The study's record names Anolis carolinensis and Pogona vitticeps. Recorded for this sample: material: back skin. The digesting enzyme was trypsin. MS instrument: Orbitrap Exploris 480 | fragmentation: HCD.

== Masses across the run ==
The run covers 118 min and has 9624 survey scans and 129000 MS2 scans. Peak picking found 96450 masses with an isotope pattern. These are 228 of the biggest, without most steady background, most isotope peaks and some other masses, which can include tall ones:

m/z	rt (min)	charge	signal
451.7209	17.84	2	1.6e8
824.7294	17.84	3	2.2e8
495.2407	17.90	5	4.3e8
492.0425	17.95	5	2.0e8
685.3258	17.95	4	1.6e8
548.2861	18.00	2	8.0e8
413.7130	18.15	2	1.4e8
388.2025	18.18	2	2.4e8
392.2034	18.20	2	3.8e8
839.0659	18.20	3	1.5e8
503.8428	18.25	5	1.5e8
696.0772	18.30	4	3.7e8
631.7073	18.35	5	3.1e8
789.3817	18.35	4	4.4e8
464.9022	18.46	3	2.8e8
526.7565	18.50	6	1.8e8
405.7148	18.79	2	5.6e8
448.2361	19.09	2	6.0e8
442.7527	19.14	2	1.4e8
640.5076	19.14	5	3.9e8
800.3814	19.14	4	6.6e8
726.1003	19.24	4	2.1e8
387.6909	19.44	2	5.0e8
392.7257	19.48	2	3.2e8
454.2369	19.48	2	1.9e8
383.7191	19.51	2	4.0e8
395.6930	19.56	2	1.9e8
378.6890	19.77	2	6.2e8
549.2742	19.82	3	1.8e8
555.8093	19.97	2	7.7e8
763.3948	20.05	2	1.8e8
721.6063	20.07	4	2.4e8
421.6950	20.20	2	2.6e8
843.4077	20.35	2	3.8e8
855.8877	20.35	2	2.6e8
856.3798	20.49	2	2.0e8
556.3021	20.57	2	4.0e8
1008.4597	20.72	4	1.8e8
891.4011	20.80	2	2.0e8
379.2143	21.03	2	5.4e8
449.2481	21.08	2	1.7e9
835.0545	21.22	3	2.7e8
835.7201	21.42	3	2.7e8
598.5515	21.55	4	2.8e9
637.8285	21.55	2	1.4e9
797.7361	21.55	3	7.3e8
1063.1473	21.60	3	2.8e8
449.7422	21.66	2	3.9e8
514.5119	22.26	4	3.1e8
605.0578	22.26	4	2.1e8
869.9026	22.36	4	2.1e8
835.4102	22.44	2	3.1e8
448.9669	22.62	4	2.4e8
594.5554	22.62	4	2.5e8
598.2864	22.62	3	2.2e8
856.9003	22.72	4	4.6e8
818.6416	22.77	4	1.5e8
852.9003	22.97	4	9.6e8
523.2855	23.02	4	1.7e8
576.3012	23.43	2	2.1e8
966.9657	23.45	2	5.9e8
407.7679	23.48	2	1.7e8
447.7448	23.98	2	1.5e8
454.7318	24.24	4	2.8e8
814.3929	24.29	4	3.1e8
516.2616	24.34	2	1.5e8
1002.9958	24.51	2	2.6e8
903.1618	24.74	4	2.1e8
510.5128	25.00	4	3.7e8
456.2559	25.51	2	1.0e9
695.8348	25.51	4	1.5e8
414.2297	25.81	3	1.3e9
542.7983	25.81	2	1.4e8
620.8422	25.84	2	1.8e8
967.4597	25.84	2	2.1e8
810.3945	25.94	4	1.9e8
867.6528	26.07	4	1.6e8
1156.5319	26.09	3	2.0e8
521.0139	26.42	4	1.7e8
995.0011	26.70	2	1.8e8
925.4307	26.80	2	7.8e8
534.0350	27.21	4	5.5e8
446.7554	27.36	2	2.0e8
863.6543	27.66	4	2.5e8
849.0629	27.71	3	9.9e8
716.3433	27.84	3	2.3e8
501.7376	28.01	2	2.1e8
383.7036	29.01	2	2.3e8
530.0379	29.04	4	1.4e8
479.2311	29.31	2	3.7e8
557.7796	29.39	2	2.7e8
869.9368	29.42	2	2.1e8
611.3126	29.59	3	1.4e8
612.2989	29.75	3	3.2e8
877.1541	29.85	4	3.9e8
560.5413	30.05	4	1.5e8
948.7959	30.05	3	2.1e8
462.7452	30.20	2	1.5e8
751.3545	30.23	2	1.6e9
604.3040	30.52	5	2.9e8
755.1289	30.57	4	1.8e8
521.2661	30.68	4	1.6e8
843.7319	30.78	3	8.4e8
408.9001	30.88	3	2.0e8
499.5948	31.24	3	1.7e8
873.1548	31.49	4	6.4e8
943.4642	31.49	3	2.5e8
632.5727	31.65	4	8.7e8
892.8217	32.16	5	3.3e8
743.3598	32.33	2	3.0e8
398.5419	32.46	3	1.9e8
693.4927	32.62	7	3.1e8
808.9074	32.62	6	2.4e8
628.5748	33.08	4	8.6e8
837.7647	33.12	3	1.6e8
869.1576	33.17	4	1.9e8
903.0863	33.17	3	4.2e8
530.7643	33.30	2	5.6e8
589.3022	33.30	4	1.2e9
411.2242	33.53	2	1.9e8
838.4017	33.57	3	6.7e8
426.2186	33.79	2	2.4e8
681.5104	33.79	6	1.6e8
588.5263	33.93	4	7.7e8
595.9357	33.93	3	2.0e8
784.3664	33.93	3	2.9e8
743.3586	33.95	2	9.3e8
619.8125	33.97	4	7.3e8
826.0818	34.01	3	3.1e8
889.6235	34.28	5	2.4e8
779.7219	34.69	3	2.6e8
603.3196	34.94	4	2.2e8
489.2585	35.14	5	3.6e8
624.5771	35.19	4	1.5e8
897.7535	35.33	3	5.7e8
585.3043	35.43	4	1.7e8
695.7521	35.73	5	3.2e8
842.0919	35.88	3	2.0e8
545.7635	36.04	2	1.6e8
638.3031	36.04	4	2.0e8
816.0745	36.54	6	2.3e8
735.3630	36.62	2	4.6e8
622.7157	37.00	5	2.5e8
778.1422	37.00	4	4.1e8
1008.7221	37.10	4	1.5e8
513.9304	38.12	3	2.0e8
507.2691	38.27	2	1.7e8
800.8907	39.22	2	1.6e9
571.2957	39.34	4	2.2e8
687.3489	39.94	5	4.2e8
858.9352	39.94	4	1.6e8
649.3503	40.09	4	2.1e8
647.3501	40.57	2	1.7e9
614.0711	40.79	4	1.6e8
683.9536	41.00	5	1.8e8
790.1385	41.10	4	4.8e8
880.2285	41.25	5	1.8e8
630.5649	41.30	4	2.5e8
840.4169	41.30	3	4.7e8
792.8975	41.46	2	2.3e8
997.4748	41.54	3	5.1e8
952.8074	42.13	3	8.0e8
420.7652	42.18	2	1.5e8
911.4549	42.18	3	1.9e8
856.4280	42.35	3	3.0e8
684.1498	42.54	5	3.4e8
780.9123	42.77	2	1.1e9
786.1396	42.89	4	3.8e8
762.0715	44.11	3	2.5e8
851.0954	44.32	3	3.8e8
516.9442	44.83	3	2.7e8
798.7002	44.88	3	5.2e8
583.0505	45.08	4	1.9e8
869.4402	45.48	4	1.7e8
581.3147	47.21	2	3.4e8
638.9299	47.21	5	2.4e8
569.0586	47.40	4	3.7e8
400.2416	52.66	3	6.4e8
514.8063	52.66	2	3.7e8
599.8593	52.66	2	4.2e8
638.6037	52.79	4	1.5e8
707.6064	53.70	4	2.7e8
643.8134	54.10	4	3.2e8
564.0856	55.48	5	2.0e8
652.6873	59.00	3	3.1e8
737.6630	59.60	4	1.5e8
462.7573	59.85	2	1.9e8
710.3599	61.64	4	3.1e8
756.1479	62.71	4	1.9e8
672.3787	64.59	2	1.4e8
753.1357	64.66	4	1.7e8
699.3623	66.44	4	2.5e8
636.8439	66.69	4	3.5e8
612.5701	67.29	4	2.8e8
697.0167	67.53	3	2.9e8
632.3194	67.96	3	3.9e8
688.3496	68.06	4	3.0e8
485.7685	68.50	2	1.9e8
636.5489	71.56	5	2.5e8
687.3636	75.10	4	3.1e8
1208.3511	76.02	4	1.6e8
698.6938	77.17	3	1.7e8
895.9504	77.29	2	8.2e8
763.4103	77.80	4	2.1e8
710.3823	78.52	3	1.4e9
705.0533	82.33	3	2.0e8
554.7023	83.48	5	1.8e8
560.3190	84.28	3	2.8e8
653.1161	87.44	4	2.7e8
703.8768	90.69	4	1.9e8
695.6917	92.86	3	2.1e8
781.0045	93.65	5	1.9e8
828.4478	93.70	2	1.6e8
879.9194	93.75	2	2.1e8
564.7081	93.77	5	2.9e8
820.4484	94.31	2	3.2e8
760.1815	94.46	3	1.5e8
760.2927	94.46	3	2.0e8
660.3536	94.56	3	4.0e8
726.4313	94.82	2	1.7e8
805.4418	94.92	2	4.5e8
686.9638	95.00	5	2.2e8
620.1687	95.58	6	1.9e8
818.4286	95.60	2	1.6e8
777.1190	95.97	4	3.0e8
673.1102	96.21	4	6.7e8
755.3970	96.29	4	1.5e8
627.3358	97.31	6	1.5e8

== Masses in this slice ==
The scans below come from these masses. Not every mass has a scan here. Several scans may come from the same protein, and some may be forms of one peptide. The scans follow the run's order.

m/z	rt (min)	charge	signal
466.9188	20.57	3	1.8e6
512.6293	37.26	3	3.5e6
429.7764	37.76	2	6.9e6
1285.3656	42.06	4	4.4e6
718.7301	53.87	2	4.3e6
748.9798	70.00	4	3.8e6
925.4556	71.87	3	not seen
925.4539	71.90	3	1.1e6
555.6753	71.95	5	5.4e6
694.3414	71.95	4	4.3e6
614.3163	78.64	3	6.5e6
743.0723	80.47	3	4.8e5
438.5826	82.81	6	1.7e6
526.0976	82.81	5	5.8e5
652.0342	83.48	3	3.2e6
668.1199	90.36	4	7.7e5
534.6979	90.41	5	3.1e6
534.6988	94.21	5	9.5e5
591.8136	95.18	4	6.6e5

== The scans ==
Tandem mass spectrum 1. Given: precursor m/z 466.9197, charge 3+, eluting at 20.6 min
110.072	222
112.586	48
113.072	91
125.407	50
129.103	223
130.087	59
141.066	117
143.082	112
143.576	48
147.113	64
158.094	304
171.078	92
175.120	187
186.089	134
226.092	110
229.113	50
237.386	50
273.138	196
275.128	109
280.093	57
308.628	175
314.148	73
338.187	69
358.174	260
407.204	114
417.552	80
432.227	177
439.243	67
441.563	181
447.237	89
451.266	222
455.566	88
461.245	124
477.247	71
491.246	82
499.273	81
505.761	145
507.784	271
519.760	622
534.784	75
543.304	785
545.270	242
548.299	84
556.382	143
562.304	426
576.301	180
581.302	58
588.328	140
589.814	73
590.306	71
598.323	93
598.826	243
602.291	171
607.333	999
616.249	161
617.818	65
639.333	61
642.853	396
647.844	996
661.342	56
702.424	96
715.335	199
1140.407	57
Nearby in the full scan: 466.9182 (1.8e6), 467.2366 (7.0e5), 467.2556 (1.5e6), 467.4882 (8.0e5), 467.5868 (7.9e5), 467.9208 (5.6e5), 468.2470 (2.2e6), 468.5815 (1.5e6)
Likeliest peptide: NAQAARQAHLYR
Est. probability: 99%
Lower-ranked matches: none close
Marked peaks:
m/z 110.072: imm(H)
m/z 158.094: a2
m/z 175.120: y1
m/z 186.089: b2
m/z 314.148: b3
m/z 338.187: y2
m/z 451.266: y3
m/z 461.245: p-NH3+++
m/z 499.273: y8-NH3++
m/z 507.784: y8++
m/z 534.784: y9-NH3++
m/z 543.304: y9++
m/z 588.328: y4
m/z 598.826: y10-NH3++
m/z 607.333: y10++
m/z 642.853: y11++

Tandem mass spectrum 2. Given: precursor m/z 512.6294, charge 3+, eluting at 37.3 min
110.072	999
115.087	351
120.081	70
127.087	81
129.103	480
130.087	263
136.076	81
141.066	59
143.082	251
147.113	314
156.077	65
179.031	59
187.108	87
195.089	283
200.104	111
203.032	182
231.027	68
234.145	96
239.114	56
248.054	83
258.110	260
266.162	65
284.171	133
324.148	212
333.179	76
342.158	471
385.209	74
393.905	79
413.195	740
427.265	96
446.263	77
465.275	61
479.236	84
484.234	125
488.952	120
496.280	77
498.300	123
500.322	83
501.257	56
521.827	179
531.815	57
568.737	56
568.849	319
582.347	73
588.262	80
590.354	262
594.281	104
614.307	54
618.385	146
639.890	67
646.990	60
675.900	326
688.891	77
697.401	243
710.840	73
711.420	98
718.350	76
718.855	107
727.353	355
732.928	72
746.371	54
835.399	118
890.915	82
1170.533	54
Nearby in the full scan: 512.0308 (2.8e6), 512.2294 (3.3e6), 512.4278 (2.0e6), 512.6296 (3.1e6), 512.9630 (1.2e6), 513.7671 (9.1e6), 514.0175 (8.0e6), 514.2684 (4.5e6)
Likeliest peptide: AADVHAVRK(carb)VLGEK
Est. probability: 70%
Lower-ranked matches: another sequence or form (30%)
Marked peaks:
m/z 110.072: imm(H)
m/z 115.087: a2
m/z 129.103: y1-H2O
m/z 130.087: y1-NH3
m/z 143.082: b2
m/z 147.113: y1
m/z 258.110: b3
m/z 333.179: y3
m/z 446.263: y4
m/z 488.952: y13+++
m/z 496.280: b9++
m/z 521.827: y9++
m/z 590.354: y10++
m/z 639.890: y11++
m/z 688.891: y12-NH3++
m/z 697.401: y12++
m/z 732.928: y13++

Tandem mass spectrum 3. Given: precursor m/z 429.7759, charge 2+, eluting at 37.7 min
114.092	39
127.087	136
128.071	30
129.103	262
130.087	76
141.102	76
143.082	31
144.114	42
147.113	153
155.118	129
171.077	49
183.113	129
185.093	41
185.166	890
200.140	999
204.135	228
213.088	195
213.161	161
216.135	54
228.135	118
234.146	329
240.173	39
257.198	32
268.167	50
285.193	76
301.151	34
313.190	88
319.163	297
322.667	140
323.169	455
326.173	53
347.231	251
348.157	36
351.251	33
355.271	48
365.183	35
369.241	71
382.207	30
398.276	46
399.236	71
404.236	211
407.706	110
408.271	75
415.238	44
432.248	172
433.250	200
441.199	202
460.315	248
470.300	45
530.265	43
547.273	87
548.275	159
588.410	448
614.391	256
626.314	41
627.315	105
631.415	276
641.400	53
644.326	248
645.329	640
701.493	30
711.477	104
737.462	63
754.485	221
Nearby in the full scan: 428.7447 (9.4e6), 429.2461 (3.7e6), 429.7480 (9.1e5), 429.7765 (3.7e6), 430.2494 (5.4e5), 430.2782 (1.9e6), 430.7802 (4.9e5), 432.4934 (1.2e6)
Likeliest peptide: NIK(carb)IISK
Est. probability: 85%
Lower-ranked matches: another sequence or form (15%)
Marked peaks:
m/z 129.103: y1-H2O
m/z 130.087: y1-NH3
m/z 147.113: y1
m/z 200.140: a2
m/z 216.135: y2-H2O
m/z 228.135: b2
m/z 234.146: y2
m/z 347.231: y3
m/z 382.207: b3-NH3
m/z 398.276: int. IK(carb)I
m/z 399.236: b3
m/z 460.315: y4
m/z 614.391: y5-NH3
m/z 631.415: y5

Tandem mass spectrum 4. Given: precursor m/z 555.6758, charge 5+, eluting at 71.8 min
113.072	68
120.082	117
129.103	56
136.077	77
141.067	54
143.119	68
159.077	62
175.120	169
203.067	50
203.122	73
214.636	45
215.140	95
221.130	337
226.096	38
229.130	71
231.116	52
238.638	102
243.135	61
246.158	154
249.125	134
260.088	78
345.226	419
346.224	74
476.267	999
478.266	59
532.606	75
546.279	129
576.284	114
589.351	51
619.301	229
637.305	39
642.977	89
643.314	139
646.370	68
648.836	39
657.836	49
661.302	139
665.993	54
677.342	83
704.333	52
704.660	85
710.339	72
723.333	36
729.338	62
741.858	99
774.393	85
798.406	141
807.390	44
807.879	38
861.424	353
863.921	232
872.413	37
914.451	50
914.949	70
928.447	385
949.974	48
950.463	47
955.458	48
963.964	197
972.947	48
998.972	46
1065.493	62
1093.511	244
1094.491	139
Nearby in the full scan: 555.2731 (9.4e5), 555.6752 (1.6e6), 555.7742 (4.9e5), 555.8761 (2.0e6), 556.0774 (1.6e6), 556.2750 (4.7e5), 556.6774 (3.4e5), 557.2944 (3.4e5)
Likeliest peptide: IENHEGVRRFDEIMEASDGIMVAR
Est. probability: 99%
Lower-ranked matches: none close
Marked peaks:
m/z 120.082: imm(F)
m/z 141.067: int. AS-H2O
m/z 159.077: int. AS
m/z 175.120: y1
m/z 203.067: int. SD
m/z 203.122: int. MV-CO
m/z 215.140: a2
m/z 229.130: y2-NH3
m/z 231.116: int. MV
m/z 238.638: y4++
m/z 243.135: b2
m/z 246.158: y2
m/z 260.088: int. SDG
m/z 345.226: y3
m/z 476.267: y4
m/z 532.606: b13+++
m/z 576.284: b14+++
m/z 589.351: y5
m/z 619.301: b15+++
m/z 642.977: b16+++
m/z 643.314: b16+++ 13C
m/z 646.370: y6
m/z 665.993: y17+++
m/z 677.342: b11++
m/z 710.339: b18+++
m/z 729.338: b19+++
m/z 741.858: b12++
m/z 798.406: b13++
m/z 863.921: b14++
m/z 928.447: b15++
m/z 955.458: b16-NH3++
m/z 963.964: b16++
m/z 998.972: b17-NH3++
m/z 1093.511: b19++

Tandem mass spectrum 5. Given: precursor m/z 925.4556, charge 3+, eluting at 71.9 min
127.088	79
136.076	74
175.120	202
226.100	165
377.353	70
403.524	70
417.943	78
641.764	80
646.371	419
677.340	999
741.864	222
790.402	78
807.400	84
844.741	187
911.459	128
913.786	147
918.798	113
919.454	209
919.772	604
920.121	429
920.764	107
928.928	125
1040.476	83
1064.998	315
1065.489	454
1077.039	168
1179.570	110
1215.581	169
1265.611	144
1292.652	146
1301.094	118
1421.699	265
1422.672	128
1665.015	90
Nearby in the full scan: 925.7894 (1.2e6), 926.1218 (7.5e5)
Same neutral mass as scan 4, in a different charge state and at about the same time. The peaks in common include scan 4's b11++, b12++, y1 and y6.
Likeliest peptide: IENHEGVRRFDEIMEASDGIMVAR
Est. probability: 90%
Lower-ranked matches: none close
Marked peaks:
m/z 175.120: y1
m/z 646.371: y6
m/z 677.340: b11++
m/z 741.864: b12++
m/z 911.459: y16-H2O++
m/z 919.454: y9
m/z 919.772: p-NH3+++
m/z 1064.998: b18++
m/z 1179.570: y11
m/z 1215.581: b21++
m/z 1292.652: y12
m/z 1421.699: y13

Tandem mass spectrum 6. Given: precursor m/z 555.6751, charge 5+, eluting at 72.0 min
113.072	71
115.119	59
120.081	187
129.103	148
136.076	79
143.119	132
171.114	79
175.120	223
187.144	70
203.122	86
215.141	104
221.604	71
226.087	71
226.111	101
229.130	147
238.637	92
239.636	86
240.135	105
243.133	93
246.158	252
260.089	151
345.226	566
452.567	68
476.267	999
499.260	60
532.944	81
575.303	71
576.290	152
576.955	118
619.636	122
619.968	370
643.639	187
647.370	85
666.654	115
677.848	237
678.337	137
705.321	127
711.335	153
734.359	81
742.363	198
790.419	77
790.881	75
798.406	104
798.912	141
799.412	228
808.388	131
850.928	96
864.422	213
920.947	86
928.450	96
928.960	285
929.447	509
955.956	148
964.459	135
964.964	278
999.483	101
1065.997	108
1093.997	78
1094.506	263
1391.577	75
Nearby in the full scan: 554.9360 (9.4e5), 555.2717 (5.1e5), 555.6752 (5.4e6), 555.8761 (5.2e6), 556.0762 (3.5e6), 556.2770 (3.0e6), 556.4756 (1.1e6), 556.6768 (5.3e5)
Same precursor as scan 4 and at about the same time. Recurring here: that scan's b13++, b14+++, b15++, y1, y2, y3, y4 and y4++.
Likeliest peptide: IENHEGVRRFDEIMEASDGIMVAR
Est. probability: 90%
Lower-ranked matches: none close
Marked peaks:
m/z 120.081: imm(F)
m/z 175.120: y1
m/z 215.141: a2
m/z 229.130: y2-NH3
m/z 238.637: y4++
m/z 243.133: b2
m/z 246.158: y2
m/z 260.089: int. SDG
m/z 345.226: y3
m/z 476.267: y4
m/z 576.290: b14+++
m/z 798.406: b13++
m/z 798.912: b13++ 13C
m/z 799.412: b13++ 13C2
m/z 928.450: b15++

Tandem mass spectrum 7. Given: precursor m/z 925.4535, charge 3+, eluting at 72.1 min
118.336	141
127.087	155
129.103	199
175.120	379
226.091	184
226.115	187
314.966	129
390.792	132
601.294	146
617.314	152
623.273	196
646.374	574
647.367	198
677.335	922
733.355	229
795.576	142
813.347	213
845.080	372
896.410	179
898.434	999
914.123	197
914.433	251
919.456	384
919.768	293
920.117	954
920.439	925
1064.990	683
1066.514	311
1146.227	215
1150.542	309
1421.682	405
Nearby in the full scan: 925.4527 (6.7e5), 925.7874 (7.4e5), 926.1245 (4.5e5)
The same neutral mass as scan 4, at another charge and at about the same time. Recurring here: scan 4's b11++, y1 and y6.
Likeliest peptide: IENHEGVRRFDEIMEASDGIMVAR
Est. probability: 90%
Lower-ranked matches: none close
Marked peaks:
m/z 175.120: y1
m/z 623.273: b5
m/z 646.374: y6
m/z 677.335: b11++
m/z 733.355: b12-NH3++
m/z 919.456: y9
m/z 919.768: p-NH3+++
m/z 920.439: y16++
m/z 1064.990: b18++
m/z 1421.682: y13

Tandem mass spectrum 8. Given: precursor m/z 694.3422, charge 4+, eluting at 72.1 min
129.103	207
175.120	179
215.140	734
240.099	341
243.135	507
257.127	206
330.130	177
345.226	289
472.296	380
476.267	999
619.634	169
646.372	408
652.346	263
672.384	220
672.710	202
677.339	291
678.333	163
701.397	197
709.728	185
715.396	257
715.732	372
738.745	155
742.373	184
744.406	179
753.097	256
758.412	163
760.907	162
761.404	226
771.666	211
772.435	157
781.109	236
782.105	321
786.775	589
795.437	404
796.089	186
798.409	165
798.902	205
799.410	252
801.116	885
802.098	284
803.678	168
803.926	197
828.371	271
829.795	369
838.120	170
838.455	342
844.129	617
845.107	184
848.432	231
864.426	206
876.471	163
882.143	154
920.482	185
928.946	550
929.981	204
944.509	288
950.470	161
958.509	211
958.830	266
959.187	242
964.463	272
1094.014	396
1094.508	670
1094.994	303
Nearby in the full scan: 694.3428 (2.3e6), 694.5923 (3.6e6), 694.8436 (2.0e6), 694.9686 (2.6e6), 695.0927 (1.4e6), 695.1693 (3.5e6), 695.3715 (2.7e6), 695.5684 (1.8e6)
The same neutral mass as scan 6, in a different charge state and at about the same time. Shared peaks include that scan's b2, b13++, y1, y3 and y4.
Likeliest peptide: IENHEGVRRFDEIMEASDGIMVAR
Est. probability: 90%
Lower-ranked matches: none close
Marked peaks:
m/z 175.120: y1
m/z 215.140: a2
m/z 243.135: b2
m/z 345.226: y3
m/z 476.267: y4
m/z 646.372: y6
m/z 677.339: b11++
m/z 761.404: y7
m/z 798.409: b13++
m/z 848.432: y8

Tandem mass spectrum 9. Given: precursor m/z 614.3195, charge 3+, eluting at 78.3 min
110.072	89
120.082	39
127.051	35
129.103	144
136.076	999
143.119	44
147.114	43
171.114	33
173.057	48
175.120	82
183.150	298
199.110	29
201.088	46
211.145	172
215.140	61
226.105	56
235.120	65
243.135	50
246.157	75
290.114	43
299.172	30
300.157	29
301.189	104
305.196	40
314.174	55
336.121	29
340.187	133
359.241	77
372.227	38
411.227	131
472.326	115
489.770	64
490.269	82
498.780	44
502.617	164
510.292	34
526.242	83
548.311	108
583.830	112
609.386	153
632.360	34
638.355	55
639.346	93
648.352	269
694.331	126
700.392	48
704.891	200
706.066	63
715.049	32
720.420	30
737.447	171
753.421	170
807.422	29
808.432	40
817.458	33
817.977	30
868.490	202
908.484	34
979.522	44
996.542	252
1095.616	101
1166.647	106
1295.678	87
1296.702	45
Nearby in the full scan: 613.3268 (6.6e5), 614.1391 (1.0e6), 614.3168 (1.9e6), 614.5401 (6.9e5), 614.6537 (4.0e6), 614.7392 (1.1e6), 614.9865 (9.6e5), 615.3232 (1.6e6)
Likeliest peptide: GDYPLEAVQMQHLIAR
Est. probability: 99%
Lower-ranked matches: none close
Marked peaks:
m/z 110.072: imm(H)
m/z 136.076: imm(Y)
m/z 143.119: int. AV-CO
m/z 171.114: int. AV
m/z 173.057: b2
m/z 175.120: y1
m/z 183.150: int. PL-CO
m/z 201.088: int. EA
m/z 211.145: int. PL
m/z 215.140: int. LE-CO
m/z 243.135: int. LE
m/z 246.157: y2
m/z 299.172: int. AVQ
m/z 300.157: int. EAV
m/z 305.196: y5++
m/z 314.174: int. LEA
m/z 336.121: b3
m/z 340.187: int. PLE
m/z 359.241: y3
m/z 411.227: int. PLEA
m/z 472.326: y4
m/z 490.269: y8-NH3++
m/z 498.780: y8++
m/z 502.617: y13+++
m/z 510.292: int. PLEAV
m/z 548.311: y9++
m/z 583.830: y10++
m/z 609.386: y5
m/z 638.355: int. PLEAVQ
m/z 639.346: y11-H2O++
m/z 648.352: y11++
m/z 704.891: y12++
m/z 720.420: y6-NH3
m/z 737.447: y6
m/z 753.421: y13++
m/z 868.490: y7
m/z 979.522: y8-NH3
m/z 996.542: y8
m/z 1095.616: y9
m/z 1166.647: y10

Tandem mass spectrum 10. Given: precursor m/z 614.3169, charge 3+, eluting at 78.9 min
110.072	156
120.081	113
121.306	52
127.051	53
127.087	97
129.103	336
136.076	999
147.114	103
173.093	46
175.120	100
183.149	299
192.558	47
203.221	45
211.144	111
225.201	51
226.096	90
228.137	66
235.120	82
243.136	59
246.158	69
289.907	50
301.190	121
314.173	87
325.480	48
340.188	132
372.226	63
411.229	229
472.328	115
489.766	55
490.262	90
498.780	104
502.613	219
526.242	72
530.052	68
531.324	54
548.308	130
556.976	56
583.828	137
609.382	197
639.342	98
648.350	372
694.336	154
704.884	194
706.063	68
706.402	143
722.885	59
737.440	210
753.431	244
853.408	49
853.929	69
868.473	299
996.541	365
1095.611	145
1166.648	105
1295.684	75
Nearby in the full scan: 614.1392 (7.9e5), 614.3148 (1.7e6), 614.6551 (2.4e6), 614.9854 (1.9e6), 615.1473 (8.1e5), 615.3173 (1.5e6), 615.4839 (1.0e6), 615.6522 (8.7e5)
Same precursor as scan 9. Recurring here: that scan's y9, y9++, y10, y10++, y11++, y12++, y13++ and y13+++.
Likeliest peptide: GDYPLEAVQMQHLIAR
Est. probability: 99%
Lower-ranked matches: none close
Marked peaks:
m/z 110.072: imm(H)
m/z 136.076: imm(Y)
m/z 175.120: y1
m/z 183.149: int. PL-CO
m/z 211.144: int. PL
m/z 228.137: int. VQ
m/z 243.136: int. LE
m/z 246.158: y2
m/z 314.173: int. LEA
m/z 340.188: int. PLE
m/z 472.328: y4
m/z 490.262: y8-NH3++
m/z 498.780: y8++
m/z 502.613: y13+++
m/z 548.308: y9++
m/z 583.828: y10++
m/z 609.382: y5
m/z 639.342: y11-H2O++
m/z 648.350: y11++
m/z 704.884: y12++
m/z 737.440: y6
m/z 753.431: y13++
m/z 868.473: y7
m/z 996.541: y8
m/z 1095.611: y9
m/z 1166.648: y10
m/z 1295.684: y11

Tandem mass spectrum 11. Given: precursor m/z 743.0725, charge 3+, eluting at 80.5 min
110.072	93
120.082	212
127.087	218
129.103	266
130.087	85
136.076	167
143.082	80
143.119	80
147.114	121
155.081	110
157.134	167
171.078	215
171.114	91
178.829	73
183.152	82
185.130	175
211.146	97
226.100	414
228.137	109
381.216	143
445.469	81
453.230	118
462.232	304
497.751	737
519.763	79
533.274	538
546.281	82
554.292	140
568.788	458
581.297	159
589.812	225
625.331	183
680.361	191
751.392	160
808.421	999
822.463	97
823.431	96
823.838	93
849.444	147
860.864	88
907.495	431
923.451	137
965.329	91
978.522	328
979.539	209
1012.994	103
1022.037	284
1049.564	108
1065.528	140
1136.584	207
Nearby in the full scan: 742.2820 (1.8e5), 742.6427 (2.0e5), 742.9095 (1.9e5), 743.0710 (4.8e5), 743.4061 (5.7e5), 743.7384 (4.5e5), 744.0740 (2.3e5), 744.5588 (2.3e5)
Likeliest peptide: LAPLNRDPTEAAAVGAVEASFK
Est. probability: 90%
Lower-ranked matches: none close
Marked peaks:
m/z 120.082: imm(F)
m/z 129.103: y1-H2O
m/z 130.087: y1-NH3
m/z 143.082: int. AA
m/z 143.119: int. AV-CO
m/z 147.114: y1
m/z 157.134: a2
m/z 171.114: int. AV
m/z 185.130: b2
m/z 211.146: int. PL
m/z 381.216: y3
m/z 554.292: b10++
m/z 581.297: y5
m/z 589.812: b11++
m/z 625.331: b12++
m/z 680.361: y6
m/z 751.392: y7
m/z 808.421: y8
m/z 907.495: y9
m/z 978.522: b9
m/z 1022.037: y20++
m/z 1049.564: y11

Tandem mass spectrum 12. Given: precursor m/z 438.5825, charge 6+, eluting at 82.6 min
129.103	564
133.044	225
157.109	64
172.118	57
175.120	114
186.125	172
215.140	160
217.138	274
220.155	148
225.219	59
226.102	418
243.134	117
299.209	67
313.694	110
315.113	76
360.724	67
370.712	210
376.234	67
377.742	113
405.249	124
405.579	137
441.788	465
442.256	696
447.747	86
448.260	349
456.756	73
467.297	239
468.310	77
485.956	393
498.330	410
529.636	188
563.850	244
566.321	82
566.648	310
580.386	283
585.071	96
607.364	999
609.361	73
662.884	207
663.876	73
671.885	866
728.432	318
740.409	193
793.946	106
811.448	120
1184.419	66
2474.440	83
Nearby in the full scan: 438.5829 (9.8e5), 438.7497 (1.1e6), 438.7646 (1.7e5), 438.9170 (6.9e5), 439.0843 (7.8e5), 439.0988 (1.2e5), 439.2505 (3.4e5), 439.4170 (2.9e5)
Likeliest peptide: AGKPIIC(cam)ATQMLESMIKKPRPTR
Est. probability: 99%
Lower-ranked matches: none close
Marked peaks:
m/z 133.044: imm(C(cam))
m/z 157.109: y1-H2O
m/z 175.120: y1
m/z 186.125: int. GK
m/z 215.140: int. LE-CO
m/z 243.134: int. LE
m/z 313.694: y5++
m/z 370.712: b7++
m/z 376.234: y9+++
m/z 377.742: y6++
m/z 405.249: y10+++
m/z 405.579: y10+++ 13C
m/z 441.788: y7++
m/z 447.747: b9-H2O++
m/z 448.260: y11+++
m/z 456.756: b9++
m/z 467.297: b5
m/z 485.956: y12+++
m/z 498.330: y8++
m/z 529.636: y13+++
m/z 563.850: y9++
m/z 580.386: b6
m/z 607.364: y10++
m/z 662.884: y11-H2O++
m/z 671.885: y11++
m/z 728.432: y12++
m/z 740.409: b7
m/z 793.946: y13++
m/z 811.448: b8

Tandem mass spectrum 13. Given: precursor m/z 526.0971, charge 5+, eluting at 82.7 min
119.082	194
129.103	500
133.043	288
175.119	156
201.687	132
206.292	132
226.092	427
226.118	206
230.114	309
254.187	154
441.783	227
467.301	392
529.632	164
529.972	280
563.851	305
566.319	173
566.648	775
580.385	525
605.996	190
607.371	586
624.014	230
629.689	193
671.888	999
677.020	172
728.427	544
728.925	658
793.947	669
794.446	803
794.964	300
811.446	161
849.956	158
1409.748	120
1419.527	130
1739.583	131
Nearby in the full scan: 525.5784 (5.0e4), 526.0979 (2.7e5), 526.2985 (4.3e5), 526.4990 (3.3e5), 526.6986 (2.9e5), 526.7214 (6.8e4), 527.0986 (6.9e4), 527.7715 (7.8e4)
The same neutral mass as scan 12, in a different charge state and at about the same time. Recurring here: that scan's y1, y7++, y9++, y10++, y11++, y12++, y13++ and y13+++.
Likeliest peptide: AGKPIIC(cam)ATQMLESMIKKPRPTR
Est. probability: 99%
Lower-ranked matches: none close
Marked peaks:
m/z 133.043: imm(C(cam))
m/z 175.119: y1
m/z 230.114: int. TQ
m/z 441.783: y7++
m/z 467.301: b5
m/z 529.632: y13+++
m/z 563.851: y9++
m/z 580.385: b6
m/z 605.996: y15+++
m/z 607.371: y10++
m/z 629.689: y16+++
m/z 671.888: y11++
m/z 728.427: y12++
m/z 728.925: y12++ 13C
m/z 793.947: y13++
m/z 794.446: y13++ 13C
m/z 811.446: b8

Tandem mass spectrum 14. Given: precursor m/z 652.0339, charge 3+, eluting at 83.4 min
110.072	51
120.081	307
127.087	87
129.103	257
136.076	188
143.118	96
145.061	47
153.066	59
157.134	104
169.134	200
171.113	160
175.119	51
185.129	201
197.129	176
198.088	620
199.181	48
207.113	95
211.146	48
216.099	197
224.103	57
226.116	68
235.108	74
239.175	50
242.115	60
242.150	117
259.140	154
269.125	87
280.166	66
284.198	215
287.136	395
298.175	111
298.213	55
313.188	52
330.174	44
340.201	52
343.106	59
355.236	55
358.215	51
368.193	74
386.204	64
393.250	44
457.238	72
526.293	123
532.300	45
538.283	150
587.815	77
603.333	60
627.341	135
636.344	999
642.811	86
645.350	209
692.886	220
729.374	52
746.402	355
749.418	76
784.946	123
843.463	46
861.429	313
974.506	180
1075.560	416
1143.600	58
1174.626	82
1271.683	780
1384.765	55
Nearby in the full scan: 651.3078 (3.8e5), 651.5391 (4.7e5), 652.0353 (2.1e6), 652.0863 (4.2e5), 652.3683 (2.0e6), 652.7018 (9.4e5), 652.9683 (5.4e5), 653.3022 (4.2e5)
Likeliest peptide: GSAAVALLPVTLDTPMNRK
Est. probability: 99%
Lower-ranked matches: none close
Marked peaks:
m/z 129.103: y1-H2O
m/z 143.118: int. AV-CO
m/z 145.061: b2
m/z 157.134: int. AL-CO
m/z 169.134: int. PV-CO
m/z 171.113: int. AV
m/z 185.129: int. AL
m/z 197.129: int. PV
m/z 198.088: b3-H2O
m/z 211.146: int. LP
m/z 216.099: b3
m/z 242.150: int. AAV
m/z 259.140: a4
m/z 269.125: b4-H2O
m/z 280.166: int. PVT-H2O
m/z 284.198: int. VAL
m/z 287.136: b4
m/z 298.175: int. PVT
m/z 298.213: int. ALL
m/z 313.188: int. AAVA
m/z 355.236: int. AVAL
m/z 368.193: b5-H2O
m/z 386.204: b5
m/z 457.238: b6
m/z 538.283: y9++
m/z 587.815: y10++
m/z 627.341: y11-H2O++
m/z 636.344: y11++
m/z 645.350: y5
m/z 692.886: y12++
m/z 729.374: y6-NH3
m/z 746.402: y6
m/z 784.946: y14++
m/z 861.429: y7
m/z 974.506: y8
m/z 1075.560: y9
m/z 1174.626: y10
m/z 1271.683: y11
m/z 1384.765: y12

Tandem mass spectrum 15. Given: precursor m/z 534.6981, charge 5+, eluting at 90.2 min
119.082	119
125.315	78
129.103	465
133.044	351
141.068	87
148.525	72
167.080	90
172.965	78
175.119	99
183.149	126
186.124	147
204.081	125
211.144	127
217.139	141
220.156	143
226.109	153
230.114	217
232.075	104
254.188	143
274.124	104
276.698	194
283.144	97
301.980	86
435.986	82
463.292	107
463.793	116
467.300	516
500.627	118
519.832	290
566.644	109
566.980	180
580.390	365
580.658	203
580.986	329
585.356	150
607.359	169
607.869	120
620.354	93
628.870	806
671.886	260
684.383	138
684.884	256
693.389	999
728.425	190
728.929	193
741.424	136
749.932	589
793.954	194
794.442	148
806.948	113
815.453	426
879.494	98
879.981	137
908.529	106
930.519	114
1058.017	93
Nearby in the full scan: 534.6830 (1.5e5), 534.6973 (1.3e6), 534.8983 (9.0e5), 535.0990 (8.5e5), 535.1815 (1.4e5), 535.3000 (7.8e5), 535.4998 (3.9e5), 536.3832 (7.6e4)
Compared with scan 12, the neutral mass is about 43.00 Da heavier. The peaks in common include that scan's b5, b6 and y1. Moved by the same mass, divided by the ion's charge: that scan's y7++ to 463.292, y8++ to 519.832, y9++ to 585.356, y10++ to 628.870, y11++ to 693.389.
Likeliest peptide: AGKPIIC(cam)ATQMLESMIK(carb)KPRPTR
Est. probability: 50%
Lower-ranked matches: AGKPIIC(cam)ATQMLESMIKK(carb)PRPTR (35%)
The peaks do not settle the modification site.
Marked peaks under the best match:
m/z 133.044: imm(C(cam))
m/z 175.119: y1
m/z 183.149: int. PI-CO
m/z 186.124: int. GK
m/z 204.081: int. C(cam)A-CO
m/z 211.144: int. PI
m/z 230.114: int. TQ
m/z 232.075: int. C(cam)A
m/z 274.124: int. IC(cam)
m/z 463.292: y7++
m/z 463.793: y7++ 13C
m/z 467.300: b5
m/z 519.832: y8++
m/z 580.390: b6
m/z 585.356: y9++
m/z 620.354: y10-NH3++
m/z 628.870: y10++
m/z 684.383: y11-H2O++
m/z 684.884: y11-NH3++
m/z 693.389: y11++
m/z 741.424: y12-NH3++
m/z 749.932: y12++
m/z 806.948: y13-NH3++
m/z 815.453: y13++
m/z 879.494: y14++
m/z 908.529: y7-NH3

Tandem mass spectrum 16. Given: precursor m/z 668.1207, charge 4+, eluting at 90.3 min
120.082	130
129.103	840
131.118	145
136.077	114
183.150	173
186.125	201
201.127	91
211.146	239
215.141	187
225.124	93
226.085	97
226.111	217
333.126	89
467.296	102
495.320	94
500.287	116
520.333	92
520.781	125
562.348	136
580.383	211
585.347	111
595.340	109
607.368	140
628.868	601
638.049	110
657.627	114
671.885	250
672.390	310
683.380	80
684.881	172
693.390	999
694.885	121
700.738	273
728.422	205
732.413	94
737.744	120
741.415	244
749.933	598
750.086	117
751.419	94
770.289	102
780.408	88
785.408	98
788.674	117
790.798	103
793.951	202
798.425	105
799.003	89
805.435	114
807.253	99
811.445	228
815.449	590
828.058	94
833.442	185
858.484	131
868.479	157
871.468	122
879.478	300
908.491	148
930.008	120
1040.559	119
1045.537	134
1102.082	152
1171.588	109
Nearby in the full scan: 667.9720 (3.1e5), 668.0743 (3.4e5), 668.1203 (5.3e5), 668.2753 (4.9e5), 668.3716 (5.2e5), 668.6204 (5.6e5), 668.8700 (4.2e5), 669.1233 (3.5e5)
Likeliest peptide: AGKPIIC(cam)ATQMLESMIK(carb)KPRPTR
Est. probability: 20%
Lower-ranked matches: AGKPIIC(cam)ATQMLESMIKK(carb)PRPTR (20%); another sequence or form (60%)
The peaks do not settle the modification site.
Marked peaks under the best match:
m/z 183.150: int. PI-CO
m/z 186.125: int. GK
m/z 211.146: int. PI
m/z 467.296: b5
m/z 500.287: y12+++
m/z 520.781: b10++
m/z 580.383: b6
m/z 585.347: y9++
m/z 628.868: y10++
m/z 684.881: y11-NH3++
m/z 693.390: y11++
m/z 741.415: y12-NH3++
m/z 749.933: y12++
m/z 811.445: b8
m/z 815.449: y13++
m/z 879.478: y14++
m/z 930.008: y15++
m/z 1040.559: b10
m/z 1045.537: y17++
m/z 1102.082: y18++
m/z 1171.588: b11

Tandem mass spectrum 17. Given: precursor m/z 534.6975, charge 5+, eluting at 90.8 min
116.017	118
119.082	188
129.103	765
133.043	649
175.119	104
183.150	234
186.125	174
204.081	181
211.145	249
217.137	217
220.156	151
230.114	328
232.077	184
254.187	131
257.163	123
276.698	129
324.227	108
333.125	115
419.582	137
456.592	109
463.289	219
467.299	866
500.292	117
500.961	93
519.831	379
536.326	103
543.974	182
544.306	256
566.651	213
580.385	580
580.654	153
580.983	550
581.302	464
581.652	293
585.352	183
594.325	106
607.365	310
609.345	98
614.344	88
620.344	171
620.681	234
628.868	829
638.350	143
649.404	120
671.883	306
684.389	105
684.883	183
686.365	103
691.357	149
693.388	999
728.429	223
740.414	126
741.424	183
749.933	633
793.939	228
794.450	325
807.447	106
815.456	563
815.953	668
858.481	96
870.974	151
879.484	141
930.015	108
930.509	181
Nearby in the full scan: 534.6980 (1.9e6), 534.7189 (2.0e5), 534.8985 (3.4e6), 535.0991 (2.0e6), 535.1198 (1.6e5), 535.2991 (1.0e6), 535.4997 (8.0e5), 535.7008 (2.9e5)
Against scan 12, the neutral mass is about 43.00 Da heavier. Recurring here: scan 12's b5, b6, b7 and y1. Shifted by that mass, divided by the ion's charge: scan 12's y7++ to 463.289, y8++ to 519.831, y9++ to 585.352, y10++ to 628.868, y10+++ to 419.582.
Likeliest peptide: AGKPIIC(cam)ATQMLESMIK(carb)KPRPTR
Est. probability: 60%
Lower-ranked matches: AGKPIIC(cam)ATQMLESMIKK(carb)PRPTR (30%)
The peaks do not settle the modification site.
Marked peaks under the best match:
m/z 133.043: imm(C(cam))
m/z 175.119: y1
m/z 183.150: int. PI-CO
m/z 186.125: int. GK
m/z 204.081: int. C(cam)A-CO
m/z 211.145: int. PI
m/z 230.114: int. TQ
m/z 232.077: int. C(cam)A
m/z 257.163: b3
m/z 324.227: int. PII
m/z 333.125: int. C(cam)AT
m/z 419.582: y10+++
m/z 463.289: y7++
m/z 467.299: b5
m/z 500.292: y12+++
m/z 519.831: y8++
m/z 543.974: y13+++
m/z 544.306: y13+++ 13C
m/z 580.385: b6
m/z 585.352: y9++
m/z 609.345: y5-NH3
m/z 620.344: y15+++
m/z 620.681: y15+++ 13C
m/z 628.868: y10++
m/z 684.389: y11-H2O++
m/z 684.883: y11-NH3++
m/z 693.388: y11++
m/z 740.414: b7
m/z 741.424: y12-NH3++
m/z 749.933: y12++
m/z 815.456: y13++
m/z 815.953: y13++ 13C
m/z 870.974: y14-NH3++
m/z 879.484: y14++
m/z 930.015: y15++
m/z 930.509: y15++ 13C

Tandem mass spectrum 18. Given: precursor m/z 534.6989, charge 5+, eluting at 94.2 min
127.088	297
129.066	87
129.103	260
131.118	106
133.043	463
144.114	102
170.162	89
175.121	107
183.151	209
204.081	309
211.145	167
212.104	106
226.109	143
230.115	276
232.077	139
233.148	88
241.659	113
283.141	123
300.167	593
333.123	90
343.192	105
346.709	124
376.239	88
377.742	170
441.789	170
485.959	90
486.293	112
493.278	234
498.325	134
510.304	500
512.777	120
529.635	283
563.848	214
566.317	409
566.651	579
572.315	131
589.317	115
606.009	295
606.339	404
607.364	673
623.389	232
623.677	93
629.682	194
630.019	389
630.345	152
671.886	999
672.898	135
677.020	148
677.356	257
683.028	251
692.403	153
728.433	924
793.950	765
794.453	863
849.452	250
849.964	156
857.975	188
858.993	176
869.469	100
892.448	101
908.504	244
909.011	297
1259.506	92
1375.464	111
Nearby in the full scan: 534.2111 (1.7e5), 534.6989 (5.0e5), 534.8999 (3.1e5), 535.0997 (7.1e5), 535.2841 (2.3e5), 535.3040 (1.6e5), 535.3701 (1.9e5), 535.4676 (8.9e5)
Compared with scan 12, the neutral mass is about 43.01 Da heavier. Shared peaks include that scan's y9++, y9+++, y10++, y11++, y12++, y12+++, y13++ and y13+++. Moved by the same mass: scan 12's b5 to 510.304, b6 to 623.389.
Likeliest peptide: AGK(carb)PIIC(cam)ATQMLESMIKKPRPTR
Est. probability: 65%
Lower-ranked matches: (carb)-AGKPIIC(cam)ATQMLESMIKKPRPTR (15%); another sequence or form (20%)
The peaks do not settle the modification site.
Marked peaks under the best match:
m/z 129.066: b2
m/z 133.043: imm(C(cam))
m/z 175.121: y1
m/z 183.151: int. PI-CO
m/z 204.081: int. C(cam)A-CO
m/z 211.145: int. PI
m/z 212.104: int. TQ-H2O
m/z 230.115: int. TQ
m/z 232.077: int. C(cam)A
m/z 283.141: b3-NH3
m/z 300.167: b3
m/z 333.123: int. C(cam)AT
m/z 376.239: y9+++
m/z 377.742: y6++
m/z 441.789: y7++
m/z 485.959: y12+++
m/z 486.293: y12+++ 13C
m/z 493.278: b5-NH3
m/z 498.325: y8++
m/z 510.304: b5
m/z 529.635: y13+++
m/z 563.848: y9++
m/z 572.315: y14+++
m/z 606.009: y15+++
m/z 606.339: y15+++ 13C
m/z 607.364: y10++
m/z 623.389: b6
m/z 629.682: y16+++
m/z 630.019: y16+++ 13C
m/z 671.886: y11++
m/z 683.028: y17+++
m/z 728.433: y12++
m/z 793.950: y13++
m/z 794.453: y13++ 13C
m/z 849.452: y14-NH3++
m/z 857.975: y14++
m/z 908.504: y15++
m/z 909.011: y15++ 13C

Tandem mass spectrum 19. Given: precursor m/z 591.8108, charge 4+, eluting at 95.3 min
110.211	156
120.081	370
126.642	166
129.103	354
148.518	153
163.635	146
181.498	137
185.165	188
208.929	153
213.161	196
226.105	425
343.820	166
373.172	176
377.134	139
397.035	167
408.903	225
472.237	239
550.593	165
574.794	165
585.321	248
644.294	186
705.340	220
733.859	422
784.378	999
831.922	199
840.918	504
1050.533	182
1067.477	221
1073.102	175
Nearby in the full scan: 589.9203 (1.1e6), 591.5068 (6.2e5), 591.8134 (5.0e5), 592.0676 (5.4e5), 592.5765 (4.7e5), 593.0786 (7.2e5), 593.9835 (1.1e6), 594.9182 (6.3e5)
Likeliest peptide: SGDLVIVLTGWRPGSGFTNTMR
Est. probability: 90%
Lower-ranked matches: none close
Marked peaks:
m/z 120.081: imm(F)
m/z 185.165: int. LV-CO
m/z 213.161: int. LV
m/z 373.172: b4
m/z 472.237: b5
m/z 585.321: b6
m/z 705.340: y12++
m/z 733.859: y13++
m/z 784.378: y14++
m/z 831.922: y15-H2O++
m/z 840.918: y15++
m/z 1067.477: y10

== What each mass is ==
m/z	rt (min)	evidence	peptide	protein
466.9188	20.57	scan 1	NAQAARQAHLYR	PKM
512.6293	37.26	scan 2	AADVHAVRK(carb)VLGEK (uncertain)	PKM, if the peptide is right
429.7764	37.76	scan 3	NIK(carb)IISK	PKM
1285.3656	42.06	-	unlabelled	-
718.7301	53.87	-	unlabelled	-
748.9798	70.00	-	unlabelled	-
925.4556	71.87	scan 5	IENHEGVRRFDEIMEASDGIMVAR	PKM
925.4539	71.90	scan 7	IENHEGVRRFDEIMEASDGIMVAR	PKM
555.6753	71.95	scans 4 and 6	IENHEGVRRFDEIMEASDGIMVAR	PKM
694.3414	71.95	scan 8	IENHEGVRRFDEIMEASDGIMVAR	PKM
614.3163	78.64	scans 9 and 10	GDYPLEAVQMQHLIAR	PKM
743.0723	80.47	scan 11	LAPLNRDPTEAAAVGAVEASFK	PKM
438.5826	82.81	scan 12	AGKPIIC(cam)ATQMLESMIKKPRPTR	PKM
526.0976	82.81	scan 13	AGKPIIC(cam)ATQMLESMIKKPRPTR	PKM
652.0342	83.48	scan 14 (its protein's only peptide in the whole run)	GSAAVALLPVTLDTPMNRK	QDPR (rests on one peptide)
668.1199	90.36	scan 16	AGKPIIC(cam)ATQMLESMIK(carb)KPRPTR (only a guess)	PKM, if the peptide is right
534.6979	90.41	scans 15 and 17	AGKPIIC(cam)ATQMLESMIK(carb)KPRPTR (site uncertain)	PKM
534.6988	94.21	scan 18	AGK(carb)PIIC(cam)ATQMLESMIKKPRPTR (uncertain)	PKM, if the peptide is right
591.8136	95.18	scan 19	SGDLVIVLTGWRPGSGFTNTMR	PKM

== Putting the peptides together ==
- Scans 1, 3, 4, 5, 6, 7, 8, 9, 10, 11, 12, 13, 15, 17 and 19: 7 peptides of Pyruvate kinase (PKM, A0A6J0TE35). These scans cover residues 302-332, 358-380, 406-421, 439-460, 494-505 and 543-564 of its 569 residues. Scans 2, 16 and 18 may belong here too.